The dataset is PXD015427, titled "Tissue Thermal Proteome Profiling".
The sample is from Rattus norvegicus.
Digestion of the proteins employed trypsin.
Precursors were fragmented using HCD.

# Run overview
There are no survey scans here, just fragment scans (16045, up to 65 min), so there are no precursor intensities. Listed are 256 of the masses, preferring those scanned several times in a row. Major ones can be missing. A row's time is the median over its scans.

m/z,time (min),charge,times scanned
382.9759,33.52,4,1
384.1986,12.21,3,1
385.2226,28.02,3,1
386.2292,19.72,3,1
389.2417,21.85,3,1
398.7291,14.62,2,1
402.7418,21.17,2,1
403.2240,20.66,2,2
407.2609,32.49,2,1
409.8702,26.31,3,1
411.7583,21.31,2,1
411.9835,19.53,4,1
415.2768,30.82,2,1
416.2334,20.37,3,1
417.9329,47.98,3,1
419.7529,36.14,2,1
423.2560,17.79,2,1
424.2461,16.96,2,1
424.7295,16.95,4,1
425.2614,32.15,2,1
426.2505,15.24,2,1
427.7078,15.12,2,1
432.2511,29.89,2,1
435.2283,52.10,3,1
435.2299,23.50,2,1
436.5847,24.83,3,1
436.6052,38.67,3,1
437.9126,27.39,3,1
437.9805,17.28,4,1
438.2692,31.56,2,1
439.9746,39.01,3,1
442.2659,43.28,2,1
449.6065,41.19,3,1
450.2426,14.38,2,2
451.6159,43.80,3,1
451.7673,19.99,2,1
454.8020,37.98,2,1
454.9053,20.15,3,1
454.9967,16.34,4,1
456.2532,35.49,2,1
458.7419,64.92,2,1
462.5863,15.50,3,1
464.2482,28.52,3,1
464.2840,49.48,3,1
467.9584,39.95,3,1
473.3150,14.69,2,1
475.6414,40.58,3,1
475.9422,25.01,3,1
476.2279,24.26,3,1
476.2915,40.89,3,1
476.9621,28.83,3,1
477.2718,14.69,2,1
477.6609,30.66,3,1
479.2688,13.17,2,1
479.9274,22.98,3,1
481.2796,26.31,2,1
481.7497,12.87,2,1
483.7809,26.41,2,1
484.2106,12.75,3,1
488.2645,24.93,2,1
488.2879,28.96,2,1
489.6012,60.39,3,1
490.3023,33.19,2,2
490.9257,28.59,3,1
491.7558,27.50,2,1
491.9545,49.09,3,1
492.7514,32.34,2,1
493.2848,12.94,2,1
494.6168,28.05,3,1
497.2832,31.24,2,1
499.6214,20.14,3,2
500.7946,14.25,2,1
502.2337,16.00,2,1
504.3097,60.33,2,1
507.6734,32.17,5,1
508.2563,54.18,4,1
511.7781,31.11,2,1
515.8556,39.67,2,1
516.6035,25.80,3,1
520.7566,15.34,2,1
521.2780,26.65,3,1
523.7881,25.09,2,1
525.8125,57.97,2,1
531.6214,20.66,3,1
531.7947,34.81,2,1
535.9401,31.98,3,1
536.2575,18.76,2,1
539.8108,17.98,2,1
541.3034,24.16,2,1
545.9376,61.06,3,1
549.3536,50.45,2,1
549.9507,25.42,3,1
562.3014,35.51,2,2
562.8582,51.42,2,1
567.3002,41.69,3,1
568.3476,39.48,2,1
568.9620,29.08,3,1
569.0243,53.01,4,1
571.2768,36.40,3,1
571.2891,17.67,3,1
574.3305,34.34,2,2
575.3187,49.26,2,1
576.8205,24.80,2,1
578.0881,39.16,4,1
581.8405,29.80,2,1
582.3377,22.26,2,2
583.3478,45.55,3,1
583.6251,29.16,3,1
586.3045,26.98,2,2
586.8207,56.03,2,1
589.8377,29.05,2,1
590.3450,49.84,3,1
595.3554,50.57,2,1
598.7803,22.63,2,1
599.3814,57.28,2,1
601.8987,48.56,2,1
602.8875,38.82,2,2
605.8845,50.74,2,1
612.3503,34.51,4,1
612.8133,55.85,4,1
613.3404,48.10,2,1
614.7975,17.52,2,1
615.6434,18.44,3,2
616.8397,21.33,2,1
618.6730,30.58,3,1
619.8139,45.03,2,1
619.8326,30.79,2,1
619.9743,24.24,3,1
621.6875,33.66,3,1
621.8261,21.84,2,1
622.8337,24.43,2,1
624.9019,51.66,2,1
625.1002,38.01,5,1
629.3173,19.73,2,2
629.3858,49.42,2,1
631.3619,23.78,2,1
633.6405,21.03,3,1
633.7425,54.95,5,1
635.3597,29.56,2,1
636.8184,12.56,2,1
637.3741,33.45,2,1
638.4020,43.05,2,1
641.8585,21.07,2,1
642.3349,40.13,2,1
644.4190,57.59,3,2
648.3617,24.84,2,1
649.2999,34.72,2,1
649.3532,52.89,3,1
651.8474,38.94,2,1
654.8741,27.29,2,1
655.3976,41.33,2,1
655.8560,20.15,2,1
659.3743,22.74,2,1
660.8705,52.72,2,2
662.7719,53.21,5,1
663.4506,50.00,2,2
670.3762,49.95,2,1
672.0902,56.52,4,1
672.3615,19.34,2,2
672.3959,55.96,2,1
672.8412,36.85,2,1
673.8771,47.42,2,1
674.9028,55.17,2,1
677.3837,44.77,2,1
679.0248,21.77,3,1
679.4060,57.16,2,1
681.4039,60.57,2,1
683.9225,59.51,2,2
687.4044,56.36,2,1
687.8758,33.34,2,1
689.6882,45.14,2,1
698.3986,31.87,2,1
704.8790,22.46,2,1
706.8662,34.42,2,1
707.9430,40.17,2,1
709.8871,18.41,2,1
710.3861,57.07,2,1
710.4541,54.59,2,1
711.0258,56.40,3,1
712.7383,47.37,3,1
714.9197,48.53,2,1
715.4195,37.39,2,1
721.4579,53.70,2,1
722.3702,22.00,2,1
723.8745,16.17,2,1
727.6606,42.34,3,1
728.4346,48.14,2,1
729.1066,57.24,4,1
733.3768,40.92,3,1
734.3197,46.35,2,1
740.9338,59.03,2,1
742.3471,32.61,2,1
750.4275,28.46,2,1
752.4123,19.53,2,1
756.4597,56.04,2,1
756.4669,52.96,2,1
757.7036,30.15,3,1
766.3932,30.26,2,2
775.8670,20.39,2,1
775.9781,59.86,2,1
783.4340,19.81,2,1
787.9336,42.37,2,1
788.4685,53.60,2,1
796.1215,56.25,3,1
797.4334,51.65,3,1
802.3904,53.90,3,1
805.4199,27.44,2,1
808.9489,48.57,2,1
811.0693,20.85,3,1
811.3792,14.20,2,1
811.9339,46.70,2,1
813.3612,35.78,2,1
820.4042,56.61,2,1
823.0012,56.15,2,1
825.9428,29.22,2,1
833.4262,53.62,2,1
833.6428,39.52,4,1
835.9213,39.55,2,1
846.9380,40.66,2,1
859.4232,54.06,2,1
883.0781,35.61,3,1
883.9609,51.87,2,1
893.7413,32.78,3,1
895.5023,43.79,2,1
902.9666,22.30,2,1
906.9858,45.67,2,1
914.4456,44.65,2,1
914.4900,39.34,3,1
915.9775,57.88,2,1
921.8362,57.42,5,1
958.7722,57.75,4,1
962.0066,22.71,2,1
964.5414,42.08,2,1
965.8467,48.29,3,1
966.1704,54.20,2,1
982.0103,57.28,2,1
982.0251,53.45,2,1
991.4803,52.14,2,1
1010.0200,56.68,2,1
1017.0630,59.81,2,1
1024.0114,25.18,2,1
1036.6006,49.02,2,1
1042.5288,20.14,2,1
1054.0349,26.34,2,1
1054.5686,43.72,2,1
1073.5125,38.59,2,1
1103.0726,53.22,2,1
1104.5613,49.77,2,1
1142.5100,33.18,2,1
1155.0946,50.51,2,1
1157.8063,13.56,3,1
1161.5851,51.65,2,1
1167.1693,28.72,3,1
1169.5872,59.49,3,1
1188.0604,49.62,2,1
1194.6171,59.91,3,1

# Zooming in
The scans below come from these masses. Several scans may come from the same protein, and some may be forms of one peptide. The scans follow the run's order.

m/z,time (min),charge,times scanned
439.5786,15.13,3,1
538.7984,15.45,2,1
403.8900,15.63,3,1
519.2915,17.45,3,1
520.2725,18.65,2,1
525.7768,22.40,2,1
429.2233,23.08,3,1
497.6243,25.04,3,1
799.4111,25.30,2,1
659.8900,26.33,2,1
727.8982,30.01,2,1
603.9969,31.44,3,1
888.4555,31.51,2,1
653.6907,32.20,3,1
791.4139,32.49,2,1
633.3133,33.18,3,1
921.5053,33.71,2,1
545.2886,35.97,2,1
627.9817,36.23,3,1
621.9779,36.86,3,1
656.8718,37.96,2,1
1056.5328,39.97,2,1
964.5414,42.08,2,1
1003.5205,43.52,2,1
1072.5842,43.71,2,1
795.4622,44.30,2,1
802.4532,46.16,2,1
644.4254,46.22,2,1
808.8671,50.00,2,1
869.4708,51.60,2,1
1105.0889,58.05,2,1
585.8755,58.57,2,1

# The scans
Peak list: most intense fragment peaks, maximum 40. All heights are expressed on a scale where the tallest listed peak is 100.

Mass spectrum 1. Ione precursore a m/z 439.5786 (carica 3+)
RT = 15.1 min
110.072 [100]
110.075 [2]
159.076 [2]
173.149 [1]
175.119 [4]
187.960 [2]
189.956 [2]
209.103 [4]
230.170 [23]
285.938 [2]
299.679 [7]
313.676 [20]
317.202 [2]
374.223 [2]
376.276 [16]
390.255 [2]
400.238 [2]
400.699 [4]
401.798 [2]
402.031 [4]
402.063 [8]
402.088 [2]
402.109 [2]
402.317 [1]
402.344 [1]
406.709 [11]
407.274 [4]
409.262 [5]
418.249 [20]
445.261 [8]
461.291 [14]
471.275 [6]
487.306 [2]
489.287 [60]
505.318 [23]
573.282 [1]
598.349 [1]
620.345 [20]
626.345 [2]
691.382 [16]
Fragment matches: immonium H 110.07, int AH 209.10, cleaved tag 230.17, b4++ 313.68, b1 317.20, y1 376.28, a2 390.26, b2-H2O 400.24, b6++ 406.71, b2 418.25, a3 461.29, b3-H2O 471.28, y2-H2O 487.31, b3 489.29, y2 505.32, a4 598.35, y3 620.35, b4 626.35, y4 691.38
Assignment: [TMT6plex]-STAHADEK[TMT6plex]
Confidence: very high, 99%

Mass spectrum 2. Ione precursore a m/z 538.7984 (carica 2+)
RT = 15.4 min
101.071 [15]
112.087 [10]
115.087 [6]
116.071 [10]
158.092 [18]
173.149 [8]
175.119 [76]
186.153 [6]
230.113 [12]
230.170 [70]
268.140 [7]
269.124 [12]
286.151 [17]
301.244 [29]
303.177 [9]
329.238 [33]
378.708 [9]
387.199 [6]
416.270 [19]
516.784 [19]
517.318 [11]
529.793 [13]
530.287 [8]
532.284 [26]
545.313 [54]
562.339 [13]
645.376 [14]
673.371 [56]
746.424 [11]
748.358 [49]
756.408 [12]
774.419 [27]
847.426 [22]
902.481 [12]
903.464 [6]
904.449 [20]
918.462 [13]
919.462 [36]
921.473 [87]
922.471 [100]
Fragment matches: immonium Q 101.07, immonium R-NH3 112.09, y1-NH3 158.09, y1 175.12, int QT 230.11, cleaved tag 230.17, y2-NH3 286.15, a1 301.24, y2 303.18, b1 329.24, y3-NH3 387.20, b2 416.27, a3 517.32, precursor-H2O++ 529.79, precursor-NH3++ 530.29, y4 532.28, b3 545.31, a4 645.38, b4 673.37, a5 746.42, y6 748.36, b5-H2O 756.41, b5 774.42, b6 902.48
Assignment: [TMT6plex]-VSEQTQR
Confidence: very high, 99%

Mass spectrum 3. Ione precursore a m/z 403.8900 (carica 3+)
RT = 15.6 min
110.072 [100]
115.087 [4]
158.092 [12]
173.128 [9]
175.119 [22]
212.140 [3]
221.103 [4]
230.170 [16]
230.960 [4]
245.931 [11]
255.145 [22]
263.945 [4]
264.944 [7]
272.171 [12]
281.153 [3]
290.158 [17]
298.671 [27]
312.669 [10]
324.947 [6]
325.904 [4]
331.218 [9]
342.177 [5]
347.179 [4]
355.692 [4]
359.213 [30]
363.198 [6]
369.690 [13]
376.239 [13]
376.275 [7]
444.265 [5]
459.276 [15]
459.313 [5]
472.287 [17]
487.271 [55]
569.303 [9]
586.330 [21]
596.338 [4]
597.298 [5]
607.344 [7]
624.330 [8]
Fragment matches: immonium H 110.07, y1-NH3 158.09, y1 175.12, cleaved tag 230.17, y2-NH3 255.15, y2 272.17, b3++ 312.67, a1 331.22, y3-NH3 342.18, b1 359.21, b4++ 369.69, a2 459.28, y4 472.29, b2 487.27, y5-NH3 569.30, y5 586.33, a3 596.34, b3 624.33
Assignment: [TMT6plex]-EQHNLSPR
Confidence: very high, 99%

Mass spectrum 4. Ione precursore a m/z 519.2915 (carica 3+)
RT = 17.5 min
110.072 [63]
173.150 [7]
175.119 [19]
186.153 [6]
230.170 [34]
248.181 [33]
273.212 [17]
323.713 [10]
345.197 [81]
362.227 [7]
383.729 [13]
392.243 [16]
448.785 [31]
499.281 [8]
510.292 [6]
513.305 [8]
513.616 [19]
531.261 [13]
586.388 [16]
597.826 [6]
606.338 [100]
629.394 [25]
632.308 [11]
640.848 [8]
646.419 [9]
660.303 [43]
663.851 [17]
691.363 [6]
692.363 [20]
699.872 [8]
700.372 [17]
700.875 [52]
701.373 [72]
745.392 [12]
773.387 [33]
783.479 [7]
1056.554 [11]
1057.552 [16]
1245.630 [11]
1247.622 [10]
Fragment matches: -
Assignment: unassigned

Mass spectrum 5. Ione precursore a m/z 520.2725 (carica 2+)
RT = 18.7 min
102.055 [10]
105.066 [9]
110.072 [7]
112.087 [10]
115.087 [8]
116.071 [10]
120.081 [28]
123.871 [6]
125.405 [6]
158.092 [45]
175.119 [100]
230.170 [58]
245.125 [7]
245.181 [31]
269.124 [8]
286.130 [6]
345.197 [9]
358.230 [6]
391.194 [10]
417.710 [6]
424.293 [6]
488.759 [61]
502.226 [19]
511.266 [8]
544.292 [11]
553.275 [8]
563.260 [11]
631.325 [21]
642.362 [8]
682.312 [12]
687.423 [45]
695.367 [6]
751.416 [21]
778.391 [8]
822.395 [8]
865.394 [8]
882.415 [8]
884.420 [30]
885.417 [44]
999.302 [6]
Fragment matches: immonium E 102.06, immonium R-NH3 112.09, immonium F 120.08, y1-NH3 158.09, y1 175.12, cleaved tag 230.17, y2-NH3 245.13, b1 358.23, precursor-H2O++ 511.27, b3 544.29, y5 553.28, b4 631.33, y6 682.31, b5 778.39
Assignment: [TMT6plex]-QEGSFSR
Confidence: high, 85%

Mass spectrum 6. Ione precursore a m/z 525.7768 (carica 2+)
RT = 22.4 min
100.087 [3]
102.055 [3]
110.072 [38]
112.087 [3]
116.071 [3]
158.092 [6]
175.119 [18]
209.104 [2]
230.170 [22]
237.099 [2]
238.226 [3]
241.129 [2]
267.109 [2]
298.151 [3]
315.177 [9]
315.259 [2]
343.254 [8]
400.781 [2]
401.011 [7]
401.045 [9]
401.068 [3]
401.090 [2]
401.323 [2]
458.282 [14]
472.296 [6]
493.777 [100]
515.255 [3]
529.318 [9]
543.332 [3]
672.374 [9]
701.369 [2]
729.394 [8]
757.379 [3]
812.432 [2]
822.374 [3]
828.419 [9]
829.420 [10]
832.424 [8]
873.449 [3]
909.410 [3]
Fragment matches: immonium E 102.06, immonium R-NH3 112.09, y1-NH3 158.09, y1 175.12, cleaved tag 230.17, y3-CH4SO 315.18, a1 315.26, b1 343.25, b2 472.30, precursor-CH4SO++ 493.78, y5-CH4SO 515.26, b3 543.33, b4 672.37, b5 729.39, b6-CH4SO 812.43
Assignment: [TMT6plex]-LEAEGM[Oxidation]R
Confidence: very high, 99%

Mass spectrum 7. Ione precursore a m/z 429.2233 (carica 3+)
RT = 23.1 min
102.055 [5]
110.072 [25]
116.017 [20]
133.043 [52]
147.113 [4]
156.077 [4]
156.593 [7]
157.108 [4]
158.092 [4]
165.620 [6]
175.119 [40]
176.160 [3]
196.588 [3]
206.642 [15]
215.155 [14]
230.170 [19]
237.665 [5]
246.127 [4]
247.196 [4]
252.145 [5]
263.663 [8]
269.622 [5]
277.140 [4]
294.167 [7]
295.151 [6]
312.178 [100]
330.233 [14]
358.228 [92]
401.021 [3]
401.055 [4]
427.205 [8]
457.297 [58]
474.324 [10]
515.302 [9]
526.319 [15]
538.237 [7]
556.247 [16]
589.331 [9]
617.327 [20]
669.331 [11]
Fragment matches: immonium E 102.06, immonium H 110.07, immonium C(cam) 133.04, y2++ 156.59, y1-H2O 157.11, y1-NH3 158.09, y1 175.12, cleaved tag 230.17, y4-H2O++ 269.62, y2-H2O 294.17, y2-NH3 295.15, y2 312.18, a1 330.23, b1 358.23, y3 427.21, b2 457.30, y4-H2O 538.24, y4 556.25, a3 589.33, b3 617.33, y5 669.33
Assignment: [TMT6plex]-QVC[Carbamidomethyl]LEDHR
Confidence: very high, 99%

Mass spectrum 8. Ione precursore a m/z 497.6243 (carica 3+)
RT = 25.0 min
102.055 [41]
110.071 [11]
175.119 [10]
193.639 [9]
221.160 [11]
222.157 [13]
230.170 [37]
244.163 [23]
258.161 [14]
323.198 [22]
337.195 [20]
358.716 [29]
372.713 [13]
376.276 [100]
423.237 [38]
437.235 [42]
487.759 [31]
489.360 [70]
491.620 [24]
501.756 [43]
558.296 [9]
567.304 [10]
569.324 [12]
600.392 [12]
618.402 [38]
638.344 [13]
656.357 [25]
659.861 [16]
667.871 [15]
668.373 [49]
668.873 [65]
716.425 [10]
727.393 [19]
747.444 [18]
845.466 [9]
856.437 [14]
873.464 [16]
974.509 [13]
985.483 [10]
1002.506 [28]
Fragment matches: immonium E 102.06, b1++ 193.64, cleaved tag 230.17, b2++ 258.16, b4++ 337.20, b5++ 372.71, y1 376.28, b6++ 437.24, y2 489.36, precursor-H2O+++ 491.62, b7++ 501.76, b8++ 558.30, b3-NH3 569.32, y3-H2O 600.39, y3 618.40, b4-NH3 656.36, b5-NH3 727.39, y4 747.44, a6 845.47, b6-NH3 856.44, b6 873.46, a7 974.51, b7-NH3 985.48, b7 1002.51
Assignment: [TMT6plex]-REASAEELK[TMT6plex]
Confidence: very high, 99%

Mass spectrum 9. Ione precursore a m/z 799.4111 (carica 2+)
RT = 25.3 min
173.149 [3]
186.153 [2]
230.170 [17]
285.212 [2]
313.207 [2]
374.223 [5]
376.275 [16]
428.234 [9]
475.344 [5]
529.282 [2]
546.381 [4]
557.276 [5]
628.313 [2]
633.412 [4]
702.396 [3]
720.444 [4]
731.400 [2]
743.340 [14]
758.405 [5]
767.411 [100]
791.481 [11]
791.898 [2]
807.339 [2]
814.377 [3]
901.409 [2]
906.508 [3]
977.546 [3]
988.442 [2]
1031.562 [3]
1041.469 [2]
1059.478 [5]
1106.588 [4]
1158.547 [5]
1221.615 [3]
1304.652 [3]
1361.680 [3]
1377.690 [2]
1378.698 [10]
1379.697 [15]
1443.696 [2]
Fragment matches: cleaved tag 230.17, y1 376.28, b2-CH4SO 428.23, y2 475.34, y3 546.38, b3-CH4SO 557.28, b4-CH4SO 628.31, y4 633.41, y5 720.44, b5-CH4SO 743.34, precursor-CH4SO++ 767.41, y6 791.48, b5 807.34, b6-CH4SO 814.38, b7-CH4SO 901.41, y7 906.51, y8 977.55, b8-CH4SO 988.44, b9-CH4SO 1059.48, y9 1106.59, b10-CH4SO 1158.55, y10 1221.62
Assignment: [TMT6plex]-M[Oxidation]DEADASSAVK[TMT6plex]
Confidence: very high, 99%

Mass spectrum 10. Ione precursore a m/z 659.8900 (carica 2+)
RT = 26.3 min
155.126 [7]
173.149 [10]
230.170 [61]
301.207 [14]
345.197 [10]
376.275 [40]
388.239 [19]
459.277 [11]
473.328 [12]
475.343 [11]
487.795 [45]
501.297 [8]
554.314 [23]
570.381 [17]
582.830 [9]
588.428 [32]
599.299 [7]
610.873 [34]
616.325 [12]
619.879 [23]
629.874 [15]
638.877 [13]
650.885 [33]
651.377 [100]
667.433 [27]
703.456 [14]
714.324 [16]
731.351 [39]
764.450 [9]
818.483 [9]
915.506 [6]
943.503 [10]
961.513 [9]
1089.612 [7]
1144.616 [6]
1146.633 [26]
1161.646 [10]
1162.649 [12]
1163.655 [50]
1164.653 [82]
Fragment matches: cleaved tag 230.17, b1 345.20, y1 376.28, y2 475.34, y6++ 487.80, b2 501.30, y3 588.43, b3-NH3 599.30, b3 616.33, precursor-H2O++ 650.89, precursor-NH3++ 651.38, y4 703.46, b4-NH3 714.32, b4 731.35, y5 818.48, a6 915.51, b6 943.50
Assignment: [TMT6plex]-DRDDIVK[TMT6plex]
Confidence: very high, 99%

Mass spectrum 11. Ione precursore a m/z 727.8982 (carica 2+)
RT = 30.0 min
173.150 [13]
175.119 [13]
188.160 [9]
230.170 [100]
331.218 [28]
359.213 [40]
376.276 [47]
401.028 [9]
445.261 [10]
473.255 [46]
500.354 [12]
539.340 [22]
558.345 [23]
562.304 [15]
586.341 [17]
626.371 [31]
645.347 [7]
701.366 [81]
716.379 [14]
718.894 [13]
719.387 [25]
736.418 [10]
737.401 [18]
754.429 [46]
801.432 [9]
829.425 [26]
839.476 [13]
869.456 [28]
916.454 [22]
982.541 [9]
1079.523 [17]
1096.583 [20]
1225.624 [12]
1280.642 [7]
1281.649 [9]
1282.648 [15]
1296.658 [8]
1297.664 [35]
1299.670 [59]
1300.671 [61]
Fragment matches: cleaved tag 230.17, a1 331.22, b1 359.21, y1 376.28, a2 445.26, b2 473.26, y2 539.34, a3 558.35, b3 586.34, y3 626.37, b4 701.37, precursor-H2O++ 718.89, precursor-NH3++ 719.39, y4-H2O 736.42, y4-NH3 737.40, y4 754.43, a5 801.43, b5 829.43, y5 869.46, b6 916.45, y6 982.54, b7 1079.52, y7 1096.58
Assignment: [TMT6plex]-ENIDQSYK[TMT6plex]
Confidence: very high, 99%

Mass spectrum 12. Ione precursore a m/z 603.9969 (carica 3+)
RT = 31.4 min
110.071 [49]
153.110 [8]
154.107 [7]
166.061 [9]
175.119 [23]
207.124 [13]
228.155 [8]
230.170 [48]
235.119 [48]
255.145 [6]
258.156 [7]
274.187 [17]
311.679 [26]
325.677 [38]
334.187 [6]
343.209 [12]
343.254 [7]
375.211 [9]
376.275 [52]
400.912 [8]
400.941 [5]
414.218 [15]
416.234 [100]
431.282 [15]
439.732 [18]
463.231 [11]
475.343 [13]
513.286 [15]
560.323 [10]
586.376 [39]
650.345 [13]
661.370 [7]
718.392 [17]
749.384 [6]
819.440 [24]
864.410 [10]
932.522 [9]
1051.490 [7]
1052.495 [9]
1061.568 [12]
Fragment matches: -
Assignment: unassigned

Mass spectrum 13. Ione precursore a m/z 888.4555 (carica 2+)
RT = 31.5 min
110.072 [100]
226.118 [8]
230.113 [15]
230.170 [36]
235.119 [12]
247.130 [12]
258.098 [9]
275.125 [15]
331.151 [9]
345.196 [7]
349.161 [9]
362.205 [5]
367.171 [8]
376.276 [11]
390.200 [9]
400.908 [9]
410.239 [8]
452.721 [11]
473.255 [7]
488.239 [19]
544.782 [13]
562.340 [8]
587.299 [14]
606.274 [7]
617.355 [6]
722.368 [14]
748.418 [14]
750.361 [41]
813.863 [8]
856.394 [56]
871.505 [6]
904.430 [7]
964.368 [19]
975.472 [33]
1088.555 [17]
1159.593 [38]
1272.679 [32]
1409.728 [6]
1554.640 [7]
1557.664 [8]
Fragment matches: -
Assignment: not identified

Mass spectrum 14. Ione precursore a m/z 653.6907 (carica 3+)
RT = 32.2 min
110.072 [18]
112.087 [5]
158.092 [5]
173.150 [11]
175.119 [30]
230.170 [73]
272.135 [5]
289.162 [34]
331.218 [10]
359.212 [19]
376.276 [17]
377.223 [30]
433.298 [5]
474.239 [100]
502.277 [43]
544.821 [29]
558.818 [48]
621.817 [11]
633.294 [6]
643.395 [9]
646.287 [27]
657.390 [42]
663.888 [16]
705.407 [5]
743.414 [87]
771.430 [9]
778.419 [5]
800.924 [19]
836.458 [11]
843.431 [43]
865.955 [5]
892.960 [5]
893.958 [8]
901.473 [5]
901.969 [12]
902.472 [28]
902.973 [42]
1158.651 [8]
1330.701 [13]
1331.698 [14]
Fragment matches: immonium R-NH3 112.09, y1-NH3 158.09, y1 175.12, cleaved tag 230.17, y2-NH3 272.14, y2 289.16, a1 331.22, b1 359.21, b2 474.24, b5++ 502.28, b6++ 558.82, y5 633.29, int GDK[TMT6plex]I 643.40, b4 646.29, y9++ 657.39, b8++ 663.89, b9-H2O++ 705.41, y11++ 743.41, b10++ 771.43, y12++ 800.92, y7 843.43
Assignment: [TMT6plex]-EN[Deamidated]GDK[TMT6plex]IPITNENR
Confidence: very high, 99%

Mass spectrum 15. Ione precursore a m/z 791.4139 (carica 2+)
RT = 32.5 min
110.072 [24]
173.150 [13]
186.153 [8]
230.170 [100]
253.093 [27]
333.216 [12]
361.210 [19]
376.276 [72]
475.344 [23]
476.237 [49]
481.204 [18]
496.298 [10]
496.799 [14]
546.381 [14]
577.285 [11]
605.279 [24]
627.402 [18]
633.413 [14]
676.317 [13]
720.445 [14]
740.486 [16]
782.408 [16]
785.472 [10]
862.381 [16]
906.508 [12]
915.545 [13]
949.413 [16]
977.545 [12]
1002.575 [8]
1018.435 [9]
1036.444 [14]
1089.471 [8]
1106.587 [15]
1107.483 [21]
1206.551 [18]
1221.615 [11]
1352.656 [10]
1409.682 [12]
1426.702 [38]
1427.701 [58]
Relative to scan 9, the neutral mass is about 15.99 Da lighter. The peaks in common include scan 9's y2, y3, y4, y5, y7, y8, y9 and y10.
Fragment matches: cleaved tag 230.17, a1 333.22, b1 361.21, y1 376.28, y2 475.34, b2 476.24, y3 546.38, a3 577.29, b3 605.28, y4 633.41, b4 676.32, y5 720.45, precursor-H2O++ 782.41, b6 862.38, y7 906.51, b7 949.41, y8 977.55, b8-H2O 1018.44, b8 1036.44, b9-H2O 1089.47, y9 1106.59, b9 1107.48, b10 1206.55, y10 1221.62
Assignment: [TMT6plex]-MDEADASSAVK[TMT6plex]
Confidence: very high, 99%

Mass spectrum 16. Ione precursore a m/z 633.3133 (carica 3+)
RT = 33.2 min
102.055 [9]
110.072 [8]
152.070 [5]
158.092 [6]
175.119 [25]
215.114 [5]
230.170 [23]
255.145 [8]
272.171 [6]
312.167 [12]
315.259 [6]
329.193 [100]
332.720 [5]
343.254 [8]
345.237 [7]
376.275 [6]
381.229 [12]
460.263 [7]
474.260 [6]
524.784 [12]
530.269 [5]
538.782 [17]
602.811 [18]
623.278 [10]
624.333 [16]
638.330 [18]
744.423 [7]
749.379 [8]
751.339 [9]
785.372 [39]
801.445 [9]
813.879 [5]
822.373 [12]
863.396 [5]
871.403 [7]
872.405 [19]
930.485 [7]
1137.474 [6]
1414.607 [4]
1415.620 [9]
Fragment matches: -
Assignment: unidentified

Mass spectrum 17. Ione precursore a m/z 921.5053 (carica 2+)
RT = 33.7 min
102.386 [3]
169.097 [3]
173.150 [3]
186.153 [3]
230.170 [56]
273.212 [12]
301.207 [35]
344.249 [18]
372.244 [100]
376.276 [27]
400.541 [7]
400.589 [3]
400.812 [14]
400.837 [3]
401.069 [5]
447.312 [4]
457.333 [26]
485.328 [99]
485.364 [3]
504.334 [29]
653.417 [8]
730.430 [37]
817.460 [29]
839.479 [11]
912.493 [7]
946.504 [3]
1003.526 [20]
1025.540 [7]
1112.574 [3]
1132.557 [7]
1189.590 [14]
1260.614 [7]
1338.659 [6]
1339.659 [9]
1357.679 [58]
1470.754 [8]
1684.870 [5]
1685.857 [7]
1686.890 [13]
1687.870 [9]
Fragment matches: int PA 169.10, cleaved tag 230.17, a1 273.21, b1 301.21, a2 344.25, b2 372.24, y1 376.28, y2 447.31, a3 457.33, b3 485.33, y3 504.33, b5 653.42, y5 730.43, y6 817.46, b7 839.48, precursor-H2O++ 912.49, y7 946.50, y8 1003.53, b9 1025.54, b10 1112.57, y9 1132.56, y10 1189.59, y11 1260.61, b12 1338.66, y12-H2O 1339.66, y12 1357.68, y13 1470.75
Assignment: [TMT6plex]-AALPAGEGESPEGAK[TMT6plex]
Confidence: very high, 99%

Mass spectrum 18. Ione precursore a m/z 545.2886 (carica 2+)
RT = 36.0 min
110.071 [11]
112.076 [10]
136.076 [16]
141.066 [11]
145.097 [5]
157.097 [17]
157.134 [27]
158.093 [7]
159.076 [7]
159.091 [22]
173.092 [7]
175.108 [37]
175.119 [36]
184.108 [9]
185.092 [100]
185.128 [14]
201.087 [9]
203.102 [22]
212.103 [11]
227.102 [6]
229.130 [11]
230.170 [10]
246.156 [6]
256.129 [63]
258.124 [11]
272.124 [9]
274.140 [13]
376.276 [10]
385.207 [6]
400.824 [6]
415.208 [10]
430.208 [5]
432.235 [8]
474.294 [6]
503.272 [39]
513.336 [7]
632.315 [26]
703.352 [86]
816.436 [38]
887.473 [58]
Fragment matches: -
Assignment: no confident match

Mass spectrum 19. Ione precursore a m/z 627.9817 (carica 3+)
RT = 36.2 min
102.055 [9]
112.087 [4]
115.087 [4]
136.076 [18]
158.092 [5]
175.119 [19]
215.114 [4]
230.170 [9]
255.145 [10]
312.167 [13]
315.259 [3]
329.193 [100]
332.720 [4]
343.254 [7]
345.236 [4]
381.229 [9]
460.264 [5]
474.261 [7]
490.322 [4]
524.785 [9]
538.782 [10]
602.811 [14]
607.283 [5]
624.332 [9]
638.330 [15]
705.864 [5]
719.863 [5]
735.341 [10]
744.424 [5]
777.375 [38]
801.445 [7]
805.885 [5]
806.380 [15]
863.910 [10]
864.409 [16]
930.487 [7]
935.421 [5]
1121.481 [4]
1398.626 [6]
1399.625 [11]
Fragment matches: immonium E 102.06, immonium R-NH3 112.09, immonium Y 136.08, y1-NH3 158.09, y1 175.12, cleaved tag 230.17, y2-NH3 255.15, y3-NH3 312.17, a1 315.26, y3 329.19, b1 343.25, b4++ 381.23, b6++ 474.26, b2 490.32, b7++ 538.78, b9++ 602.81, y5 607.28, b10++ 638.33, b11++ 719.86, y7 735.34, b4-NH3 744.42, b12++ 777.38, b5-NH3 801.45, b13++ 805.89, y8 806.38, b6-NH3 930.49, y9 935.42, y11 1121.48
Assignment: [TMT6plex]-IFRDGEEAGAYDGPR
Confidence: very high, 99%

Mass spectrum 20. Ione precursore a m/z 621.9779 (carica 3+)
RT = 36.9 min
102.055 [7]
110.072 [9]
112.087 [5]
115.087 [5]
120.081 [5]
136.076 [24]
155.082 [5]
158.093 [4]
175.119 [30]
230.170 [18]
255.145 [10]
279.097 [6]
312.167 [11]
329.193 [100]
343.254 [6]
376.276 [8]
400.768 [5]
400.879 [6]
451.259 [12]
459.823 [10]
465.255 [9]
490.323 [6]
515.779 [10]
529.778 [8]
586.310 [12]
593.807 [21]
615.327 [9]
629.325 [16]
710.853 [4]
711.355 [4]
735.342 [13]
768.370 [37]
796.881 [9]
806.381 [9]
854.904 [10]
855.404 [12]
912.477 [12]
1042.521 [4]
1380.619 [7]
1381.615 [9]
Fragment matches: immonium E 102.06, immonium R-NH3 112.09, immonium F 120.08, immonium Y 136.08, int GP 155.08, y1-NH3 158.09, y1 175.12, cleaved tag 230.17, y2-NH3 255.15, int YD 279.10, y3-NH3 312.17, y3 329.19, b1 343.25, b6++ 465.26, b2 490.32, b7++ 529.78, b9++ 593.81, b10++ 629.33, b11++ 710.85, b11++ isotope 711.36, y7 735.34, b12++ 768.37, b13++ 796.88, y8 806.38, b6-NH3 912.48
Assignment: [TMT6plex]-IFRD[Dehydrated]GEEAGAYDGPR
Confidence: low, 45%
Other possibilities: [TMT6plex]-IFRDGE[Dehydrated]EAGAYDGPR - low, 40%

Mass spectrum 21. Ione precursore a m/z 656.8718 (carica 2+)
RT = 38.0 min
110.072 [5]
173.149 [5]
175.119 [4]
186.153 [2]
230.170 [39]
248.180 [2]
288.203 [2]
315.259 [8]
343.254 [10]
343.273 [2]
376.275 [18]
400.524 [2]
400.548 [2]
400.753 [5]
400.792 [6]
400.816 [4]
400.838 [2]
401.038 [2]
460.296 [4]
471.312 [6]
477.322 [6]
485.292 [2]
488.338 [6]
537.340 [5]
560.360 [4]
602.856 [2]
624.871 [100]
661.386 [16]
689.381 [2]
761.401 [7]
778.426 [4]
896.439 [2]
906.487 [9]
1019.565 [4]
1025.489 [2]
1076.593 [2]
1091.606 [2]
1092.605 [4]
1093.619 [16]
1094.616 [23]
Fragment matches: -
Assignment: not identified

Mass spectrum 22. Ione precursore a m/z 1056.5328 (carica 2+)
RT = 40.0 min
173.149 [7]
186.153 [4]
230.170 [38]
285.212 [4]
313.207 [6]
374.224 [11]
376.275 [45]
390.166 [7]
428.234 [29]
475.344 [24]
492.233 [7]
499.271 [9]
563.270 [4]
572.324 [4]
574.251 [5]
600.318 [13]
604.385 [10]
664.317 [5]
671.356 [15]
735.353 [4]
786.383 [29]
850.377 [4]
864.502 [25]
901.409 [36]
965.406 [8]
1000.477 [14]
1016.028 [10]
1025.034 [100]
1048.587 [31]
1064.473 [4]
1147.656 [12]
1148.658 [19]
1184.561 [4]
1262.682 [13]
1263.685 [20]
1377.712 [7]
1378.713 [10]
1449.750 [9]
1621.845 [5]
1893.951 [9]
Fragment matches: cleaved tag 230.17, y1 376.28, int PYE 390.17, b2-CH4SO 428.23, y2 475.34, b2 492.23, b3-CH4SO 499.27, b3 563.27, int PSPYE 574.25, b4-CH4SO 600.32, y3 604.39, b4 664.32, b5-CH4SO 671.36, b5 735.35, b6-CH4SO 786.38, b6 850.38, y5 864.50, b7-CH4SO 901.41, b7 965.41, b8-CH4SO 1000.48, y7 1048.59, b8 1064.47, y8 1147.66, b10-CH4SO 1184.56, y9 1262.68, y9 isotope 1263.69, y10 1377.71, y10 isotope 1378.71
Assignment: [TMT6plex]-M[Oxidation]DATAN[Deamidated]DVPSPYEVK[TMT6plex]
Confidence: very high, 99%

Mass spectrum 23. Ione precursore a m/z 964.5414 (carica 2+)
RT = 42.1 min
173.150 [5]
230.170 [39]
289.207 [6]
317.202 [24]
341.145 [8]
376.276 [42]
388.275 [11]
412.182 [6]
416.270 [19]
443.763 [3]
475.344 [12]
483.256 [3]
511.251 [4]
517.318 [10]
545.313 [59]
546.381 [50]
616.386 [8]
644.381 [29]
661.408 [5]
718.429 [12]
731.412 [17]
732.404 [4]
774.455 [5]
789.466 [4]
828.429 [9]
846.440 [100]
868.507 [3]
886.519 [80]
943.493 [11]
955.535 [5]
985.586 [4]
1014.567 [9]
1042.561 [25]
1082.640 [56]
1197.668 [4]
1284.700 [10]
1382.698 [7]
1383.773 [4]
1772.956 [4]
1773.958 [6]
Fragment matches: cleaved tag 230.17, a1 289.21, b1 317.20, int PAGD 341.15, y1 376.28, a2 388.28, int PAGDA 412.18, b2 416.27, y7++ 443.76, y2 475.34, int PAGDAV 511.25, a3 517.32, b3 545.31, y3 546.38, a4 616.39, b4 644.38, y4 661.41, y5 718.43, b5 731.41, y6 789.47, b6-H2O 828.43, b6 846.44, y7-H2O 868.51, y7 886.52, b7 943.49, precursor-H2O++ 955.54, y8 985.59, a8 1014.57, b8 1042.56, y9 1082.64, y10 1197.67, y11 1284.70, b12 1382.70, y12 1383.77
Assignment: [TMT6plex]-SVEVSDPVPAGDAVK[TMT6plex]
Confidence: very high, 99%

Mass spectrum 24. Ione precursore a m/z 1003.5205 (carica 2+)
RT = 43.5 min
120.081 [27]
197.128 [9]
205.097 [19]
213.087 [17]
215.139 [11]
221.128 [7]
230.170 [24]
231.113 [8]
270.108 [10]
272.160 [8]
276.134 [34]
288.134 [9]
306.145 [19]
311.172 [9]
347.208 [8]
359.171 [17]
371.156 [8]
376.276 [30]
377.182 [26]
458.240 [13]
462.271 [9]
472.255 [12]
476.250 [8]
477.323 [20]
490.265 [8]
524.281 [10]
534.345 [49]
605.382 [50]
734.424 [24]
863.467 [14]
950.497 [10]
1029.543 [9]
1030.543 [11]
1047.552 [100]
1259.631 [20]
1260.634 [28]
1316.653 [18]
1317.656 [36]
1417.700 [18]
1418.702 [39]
Fragment matches: immonium F 120.08, b2-H2O 197.13, int FG 205.10, int PD 213.09, b2 215.14, cleaved tag 230.17, int GPD 270.11, int AVT 272.16, int FGA 276.13, int TFG-H2O 288.13, int TFG 306.15, int TGPD 371.16, y1 376.28, int TFGA 377.18, a5 462.27, b5-H2O 472.26, y2 477.32, b5 490.27, y3 534.35, y4 605.38, y5 734.42, y6 863.47, y7 950.50, y8-H2O 1029.54, y8-H2O isotope 1030.54, y8 1047.55, y10 1259.63, y10 isotope 1260.63, y11 1316.65, y12 1417.70
Assignment: LTFGAVTGPDPSEEAGTK[TMT6plex]
Confidence: very high, 99%

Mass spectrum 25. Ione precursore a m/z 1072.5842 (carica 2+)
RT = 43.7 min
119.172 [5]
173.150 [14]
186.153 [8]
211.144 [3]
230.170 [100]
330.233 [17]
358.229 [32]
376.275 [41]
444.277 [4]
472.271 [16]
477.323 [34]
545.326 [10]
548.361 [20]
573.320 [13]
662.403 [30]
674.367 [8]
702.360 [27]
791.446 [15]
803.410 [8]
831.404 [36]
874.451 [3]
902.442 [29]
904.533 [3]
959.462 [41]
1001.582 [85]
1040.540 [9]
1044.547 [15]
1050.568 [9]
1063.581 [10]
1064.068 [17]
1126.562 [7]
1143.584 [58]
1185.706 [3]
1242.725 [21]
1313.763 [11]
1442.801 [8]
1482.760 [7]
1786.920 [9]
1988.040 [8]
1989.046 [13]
Fragment matches: int PL 211.14, cleaved tag 230.17, a1 330.23, b1 358.23, y1 376.28, a2 444.28, b2 472.27, y2 477.32, a3 545.33, y3 548.36, b3 573.32, y4 662.40, a4 674.37, b4 702.36, y5 791.45, a5 803.41, b5 831.40, a6 874.45, b6 902.44, y6 904.53, b7 959.46, y7 1001.58, precursor-H2O++ 1063.58, precursor-NH3++ 1064.07, b9-NH3 1126.56, b9 1143.58, y9 1185.71, y10 1242.73, y11 1313.76, y12 1442.80, b12 1482.76
Assignment: [TMT6plex]-QNTEEAGLAPLENATK[TMT6plex]
Confidence: very high, 99%

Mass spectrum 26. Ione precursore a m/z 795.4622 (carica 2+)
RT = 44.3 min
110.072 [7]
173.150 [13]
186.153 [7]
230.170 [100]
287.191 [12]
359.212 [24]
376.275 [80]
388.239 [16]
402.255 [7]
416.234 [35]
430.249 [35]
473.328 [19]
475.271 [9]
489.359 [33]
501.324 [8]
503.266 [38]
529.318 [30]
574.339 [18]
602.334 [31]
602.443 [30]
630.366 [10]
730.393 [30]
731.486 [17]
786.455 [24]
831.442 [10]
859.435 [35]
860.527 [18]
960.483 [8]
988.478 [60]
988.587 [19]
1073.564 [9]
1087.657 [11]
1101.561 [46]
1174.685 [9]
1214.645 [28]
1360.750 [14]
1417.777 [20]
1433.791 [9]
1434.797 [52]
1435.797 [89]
Fragment matches: cleaved tag 230.17, b1 287.19, y1 376.28, a2 388.24, b2 416.23, a3 475.27, y2 489.36, b3 503.27, a4 574.34, b4 602.33, y3 602.44, b5 730.39, y4 731.49, precursor-H2O++ 786.46, a6 831.44, b6 859.44, y5 860.53, a7 960.48, b7 988.48, y6 988.59, a8 1073.56, y7 1087.66, b8 1101.56, y8 1174.69, b9 1214.65
Assignment: [TMT6plex]-GESVQEELLK[TMT6plex]
Confidence: very high, 99%

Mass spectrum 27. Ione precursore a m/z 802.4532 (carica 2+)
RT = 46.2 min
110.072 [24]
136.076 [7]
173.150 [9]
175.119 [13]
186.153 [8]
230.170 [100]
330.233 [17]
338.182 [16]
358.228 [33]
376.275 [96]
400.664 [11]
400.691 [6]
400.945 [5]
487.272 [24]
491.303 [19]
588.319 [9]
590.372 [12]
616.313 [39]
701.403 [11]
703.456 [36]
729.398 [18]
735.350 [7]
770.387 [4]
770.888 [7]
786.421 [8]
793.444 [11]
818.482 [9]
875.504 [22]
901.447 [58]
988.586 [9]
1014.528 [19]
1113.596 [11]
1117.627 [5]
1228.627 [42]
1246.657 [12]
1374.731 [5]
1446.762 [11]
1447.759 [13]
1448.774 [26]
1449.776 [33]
Fragment matches: cleaved tag 230.17, a1 330.23, b1 358.23, y1 376.28, b2 487.27, y2 491.30, a3 588.32, y3 590.37, b3 616.31, a4 701.40, y4 703.46, b4 729.40, b5 786.42, precursor-H2O++ 793.44, y5 818.48, y6 875.50, b6 901.45, y7 988.59, b7 1014.53, b8 1113.60, y8 1117.63, b9 1228.63
Assignment: [TMT6plex]-QEELGDLVDK[TMT6plex]
Confidence: very high, 99%

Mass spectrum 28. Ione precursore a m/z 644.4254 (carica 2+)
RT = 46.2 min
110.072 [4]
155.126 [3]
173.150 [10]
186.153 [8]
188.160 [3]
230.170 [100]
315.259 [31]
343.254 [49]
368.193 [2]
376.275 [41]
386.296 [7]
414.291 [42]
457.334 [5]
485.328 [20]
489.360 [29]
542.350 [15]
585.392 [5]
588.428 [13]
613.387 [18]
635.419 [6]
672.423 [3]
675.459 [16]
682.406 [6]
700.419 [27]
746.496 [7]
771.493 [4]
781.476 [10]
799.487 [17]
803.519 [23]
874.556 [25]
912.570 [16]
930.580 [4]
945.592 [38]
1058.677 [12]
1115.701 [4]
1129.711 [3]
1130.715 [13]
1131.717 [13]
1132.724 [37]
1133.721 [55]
Fragment matches: cleaved tag 230.17, a1 315.26, b1 343.25, y1 376.28, a2 386.30, b2 414.29, a3 457.33, b3 485.33, y2 489.36, b4 542.35, a5 585.39, y3 588.43, b5 613.39, precursor-H2O++ 635.42, a6 672.42, y4 675.46, b6-H2O 682.41, b6 700.42, y5 746.50, a7 771.49, b7-H2O 781.48, b7 799.49, y6 803.52, y7 874.56, b8 912.57, y8 945.59
Assignment: [TMT6plex]-LAAGASVLK[TMT6plex]
Confidence: very high, 99%

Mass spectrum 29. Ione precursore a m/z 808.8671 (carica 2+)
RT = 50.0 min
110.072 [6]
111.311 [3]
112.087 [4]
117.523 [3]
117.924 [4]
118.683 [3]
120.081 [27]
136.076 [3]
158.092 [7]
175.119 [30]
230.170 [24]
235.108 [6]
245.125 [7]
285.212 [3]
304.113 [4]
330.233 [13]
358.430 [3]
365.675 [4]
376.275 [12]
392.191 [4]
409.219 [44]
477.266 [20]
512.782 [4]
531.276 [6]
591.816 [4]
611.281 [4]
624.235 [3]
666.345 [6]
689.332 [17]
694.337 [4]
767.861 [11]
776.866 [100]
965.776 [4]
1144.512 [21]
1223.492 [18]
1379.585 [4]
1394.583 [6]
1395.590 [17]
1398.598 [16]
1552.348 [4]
Fragment matches: -
Assignment: no confident match

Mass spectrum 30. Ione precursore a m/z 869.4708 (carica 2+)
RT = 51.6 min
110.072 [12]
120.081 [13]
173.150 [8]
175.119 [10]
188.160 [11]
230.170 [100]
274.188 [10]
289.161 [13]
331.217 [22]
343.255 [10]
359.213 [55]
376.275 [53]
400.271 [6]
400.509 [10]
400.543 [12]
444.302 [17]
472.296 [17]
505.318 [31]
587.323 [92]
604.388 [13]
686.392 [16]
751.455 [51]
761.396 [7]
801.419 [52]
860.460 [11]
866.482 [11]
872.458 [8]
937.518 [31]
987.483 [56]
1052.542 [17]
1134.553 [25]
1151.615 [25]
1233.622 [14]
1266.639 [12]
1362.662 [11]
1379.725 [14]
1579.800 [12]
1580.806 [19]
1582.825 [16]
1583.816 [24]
Fragment matches: immonium F 120.08, cleaved tag 230.17, a1 331.22, b1 359.21, y1 376.28, a2 444.30, b2 472.30, y2 505.32, b3 587.32, y3 604.39, b4 686.39, y4 751.46, b5 801.42, precursor-H2O++ 860.46, y5 866.48, b6 872.46, y6 937.52, b7 987.48, y7 1052.54, b8 1134.55, y8 1151.62, b9 1233.62, y9 1266.64, b10 1362.66, y10 1379.73
Assignment: [TMT6plex]-ELDVDADFVEK[TMT6plex]
Confidence: very high, 99%

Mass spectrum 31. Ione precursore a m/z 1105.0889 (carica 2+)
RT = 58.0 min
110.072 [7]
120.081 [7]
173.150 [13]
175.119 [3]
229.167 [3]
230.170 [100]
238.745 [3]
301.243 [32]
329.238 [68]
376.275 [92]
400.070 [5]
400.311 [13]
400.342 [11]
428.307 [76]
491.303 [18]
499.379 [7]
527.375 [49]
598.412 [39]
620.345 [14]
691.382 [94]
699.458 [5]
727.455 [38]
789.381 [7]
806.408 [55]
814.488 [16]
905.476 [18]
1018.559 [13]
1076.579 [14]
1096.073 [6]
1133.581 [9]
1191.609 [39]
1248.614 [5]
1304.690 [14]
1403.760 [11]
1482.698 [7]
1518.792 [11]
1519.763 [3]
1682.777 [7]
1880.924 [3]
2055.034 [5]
Fragment matches: immonium F 120.08, cleaved tag 230.17, a1 301.24, b1 329.24, y1 376.28, a2 400.31, b2 428.31, y2 491.30, a3 499.38, b3 527.38, b4 598.41, y3 620.35, y4 691.38, a5 699.46, b5 727.46, y5-NH3 789.38, y5 806.41, b6 814.49, y6 905.48, y7 1018.56, b8 1076.58, precursor-H2O++ 1096.07, y8 1133.58, b9 1191.61, y9 1248.61, b10 1304.69, b11 1403.76, b12 1518.79, y15 1880.92
Assignment: [TMT6plex]-VVVAESFDDIVN[Deamidated]AEDK[TMT6plex]
Confidence: very high, 99%

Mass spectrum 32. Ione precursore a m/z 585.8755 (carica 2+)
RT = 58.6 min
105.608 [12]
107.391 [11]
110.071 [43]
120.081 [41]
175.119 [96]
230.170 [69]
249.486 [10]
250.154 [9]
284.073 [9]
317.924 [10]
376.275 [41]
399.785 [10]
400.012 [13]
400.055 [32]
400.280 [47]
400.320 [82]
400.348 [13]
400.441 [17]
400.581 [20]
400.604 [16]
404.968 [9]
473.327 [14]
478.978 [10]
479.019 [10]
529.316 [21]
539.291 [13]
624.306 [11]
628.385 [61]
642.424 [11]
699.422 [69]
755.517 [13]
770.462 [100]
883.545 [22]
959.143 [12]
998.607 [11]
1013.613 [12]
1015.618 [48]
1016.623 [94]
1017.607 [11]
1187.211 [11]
Fragment matches: y1 175.12, cleaved tag 230.17, b3 529.32, b4 628.39, y6 642.42, b5 699.42, y7 755.52, b6 770.46, b7 883.55
Assignment: [TMT6plex]-GELVAAILR
Confidence: very high, 99%

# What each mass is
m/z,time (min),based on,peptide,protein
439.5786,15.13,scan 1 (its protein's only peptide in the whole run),[TMT6plex]-STAHADEK[TMT6plex],Csf1r (rests on one peptide)
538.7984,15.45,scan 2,[TMT6plex]-VSEQTQR,Hip1
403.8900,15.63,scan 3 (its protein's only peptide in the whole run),[TMT6plex]-EQHNLSPR,Slc26a2 (rests on one peptide)
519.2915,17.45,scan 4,unassigned,-
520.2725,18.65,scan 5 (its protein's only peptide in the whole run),[TMT6plex]-QEGSFSR,Flt4 (rests on one peptide)
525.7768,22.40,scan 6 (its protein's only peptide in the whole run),[TMT6plex]-LEAEGM[Oxidation]R,Srcap (rests on one peptide)
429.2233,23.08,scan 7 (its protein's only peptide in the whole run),[TMT6plex]-QVC[Carbamidomethyl]LEDHR,Rbm12b (rests on one peptide)
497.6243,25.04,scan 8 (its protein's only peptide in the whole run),[TMT6plex]-REASAEELK[TMT6plex],Dnajc11 (rests on one peptide)
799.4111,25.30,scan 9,[TMT6plex]-M[Oxidation]DEADASSAVK[TMT6plex],Tardbp
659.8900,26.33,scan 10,[TMT6plex]-DRDDIVK[TMT6plex],Atp2b1
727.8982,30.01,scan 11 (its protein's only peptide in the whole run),[TMT6plex]-ENIDQSYK[TMT6plex],Dhrs7 (rests on one peptide)
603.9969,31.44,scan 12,unassigned,-
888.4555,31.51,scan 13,unassigned,-
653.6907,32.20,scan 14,[TMT6plex]-EN[Deamidated]GDK[TMT6plex]IPITNENR,Ube3a
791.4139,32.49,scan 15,[TMT6plex]-MDEADASSAVK[TMT6plex],Tardbp
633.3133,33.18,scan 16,unassigned,-
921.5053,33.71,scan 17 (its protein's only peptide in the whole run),[TMT6plex]-AALPAGEGESPEGAK[TMT6plex],Amph (rests on one peptide)
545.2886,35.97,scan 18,unassigned,-
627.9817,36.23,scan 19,[TMT6plex]-IFRDGEEAGAYDGPR,Pdia3
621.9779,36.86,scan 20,[TMT6plex]-IFRD[Dehydrated]GEEAGAYDGPR (site uncertain),Pdia3
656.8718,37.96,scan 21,unassigned,-
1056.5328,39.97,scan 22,[TMT6plex]-M[Oxidation]DATAN[Deamidated]DVPSPYEVK[TMT6plex],Pdia3
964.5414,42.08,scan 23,[TMT6plex]-SVEVSDPVPAGDAVK[TMT6plex],Tgm2
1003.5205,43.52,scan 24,LTFGAVTGPDPSEEAGTK[TMT6plex],Tgm2
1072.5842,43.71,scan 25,[TMT6plex]-QNTEEAGLAPLENATK[TMT6plex],Cdc16
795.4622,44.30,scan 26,[TMT6plex]-GESVQEELLK[TMT6plex],Ckap5
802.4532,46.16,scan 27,[TMT6plex]-QEELGDLVDK[TMT6plex],Hip1
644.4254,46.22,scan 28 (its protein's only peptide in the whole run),[TMT6plex]-LAAGASVLK[TMT6plex],Sh3bp1 (rests on one peptide)
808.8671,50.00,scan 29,unassigned,-
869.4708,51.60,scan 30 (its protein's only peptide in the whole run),[TMT6plex]-ELDVDADFVEK[TMT6plex],Nrbf2 (rests on one peptide)
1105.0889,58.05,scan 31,[TMT6plex]-VVVAESFDDIVN[Deamidated]AEDK[TMT6plex],Pdia3
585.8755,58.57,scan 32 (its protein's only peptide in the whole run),[TMT6plex]-GELVAAILR,Klhl13 (rests on one peptide)

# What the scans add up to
- Scans 2 and 27: 2 peptides of Huntingtin interacting protein 1 (Hip1, A0ABK0LGQ7). These scans cover residues 531-537 and 788-797 of its 1049 residues.
- Scans 19, 20, 22 and 31: 3 peptides of Protein disulfide-isomerase A3 (Pdia3, P11598). These scans cover residues 105-119, 380-395 and 434-448 of its 505 residues.
- Scans 23 and 24: 2 peptides of Protein-glutamine gamma-glutamyltransferase 2 (Tgm2, Q9WVJ6). These scans cover residues 57-74 and 634-648 of its 686 residues.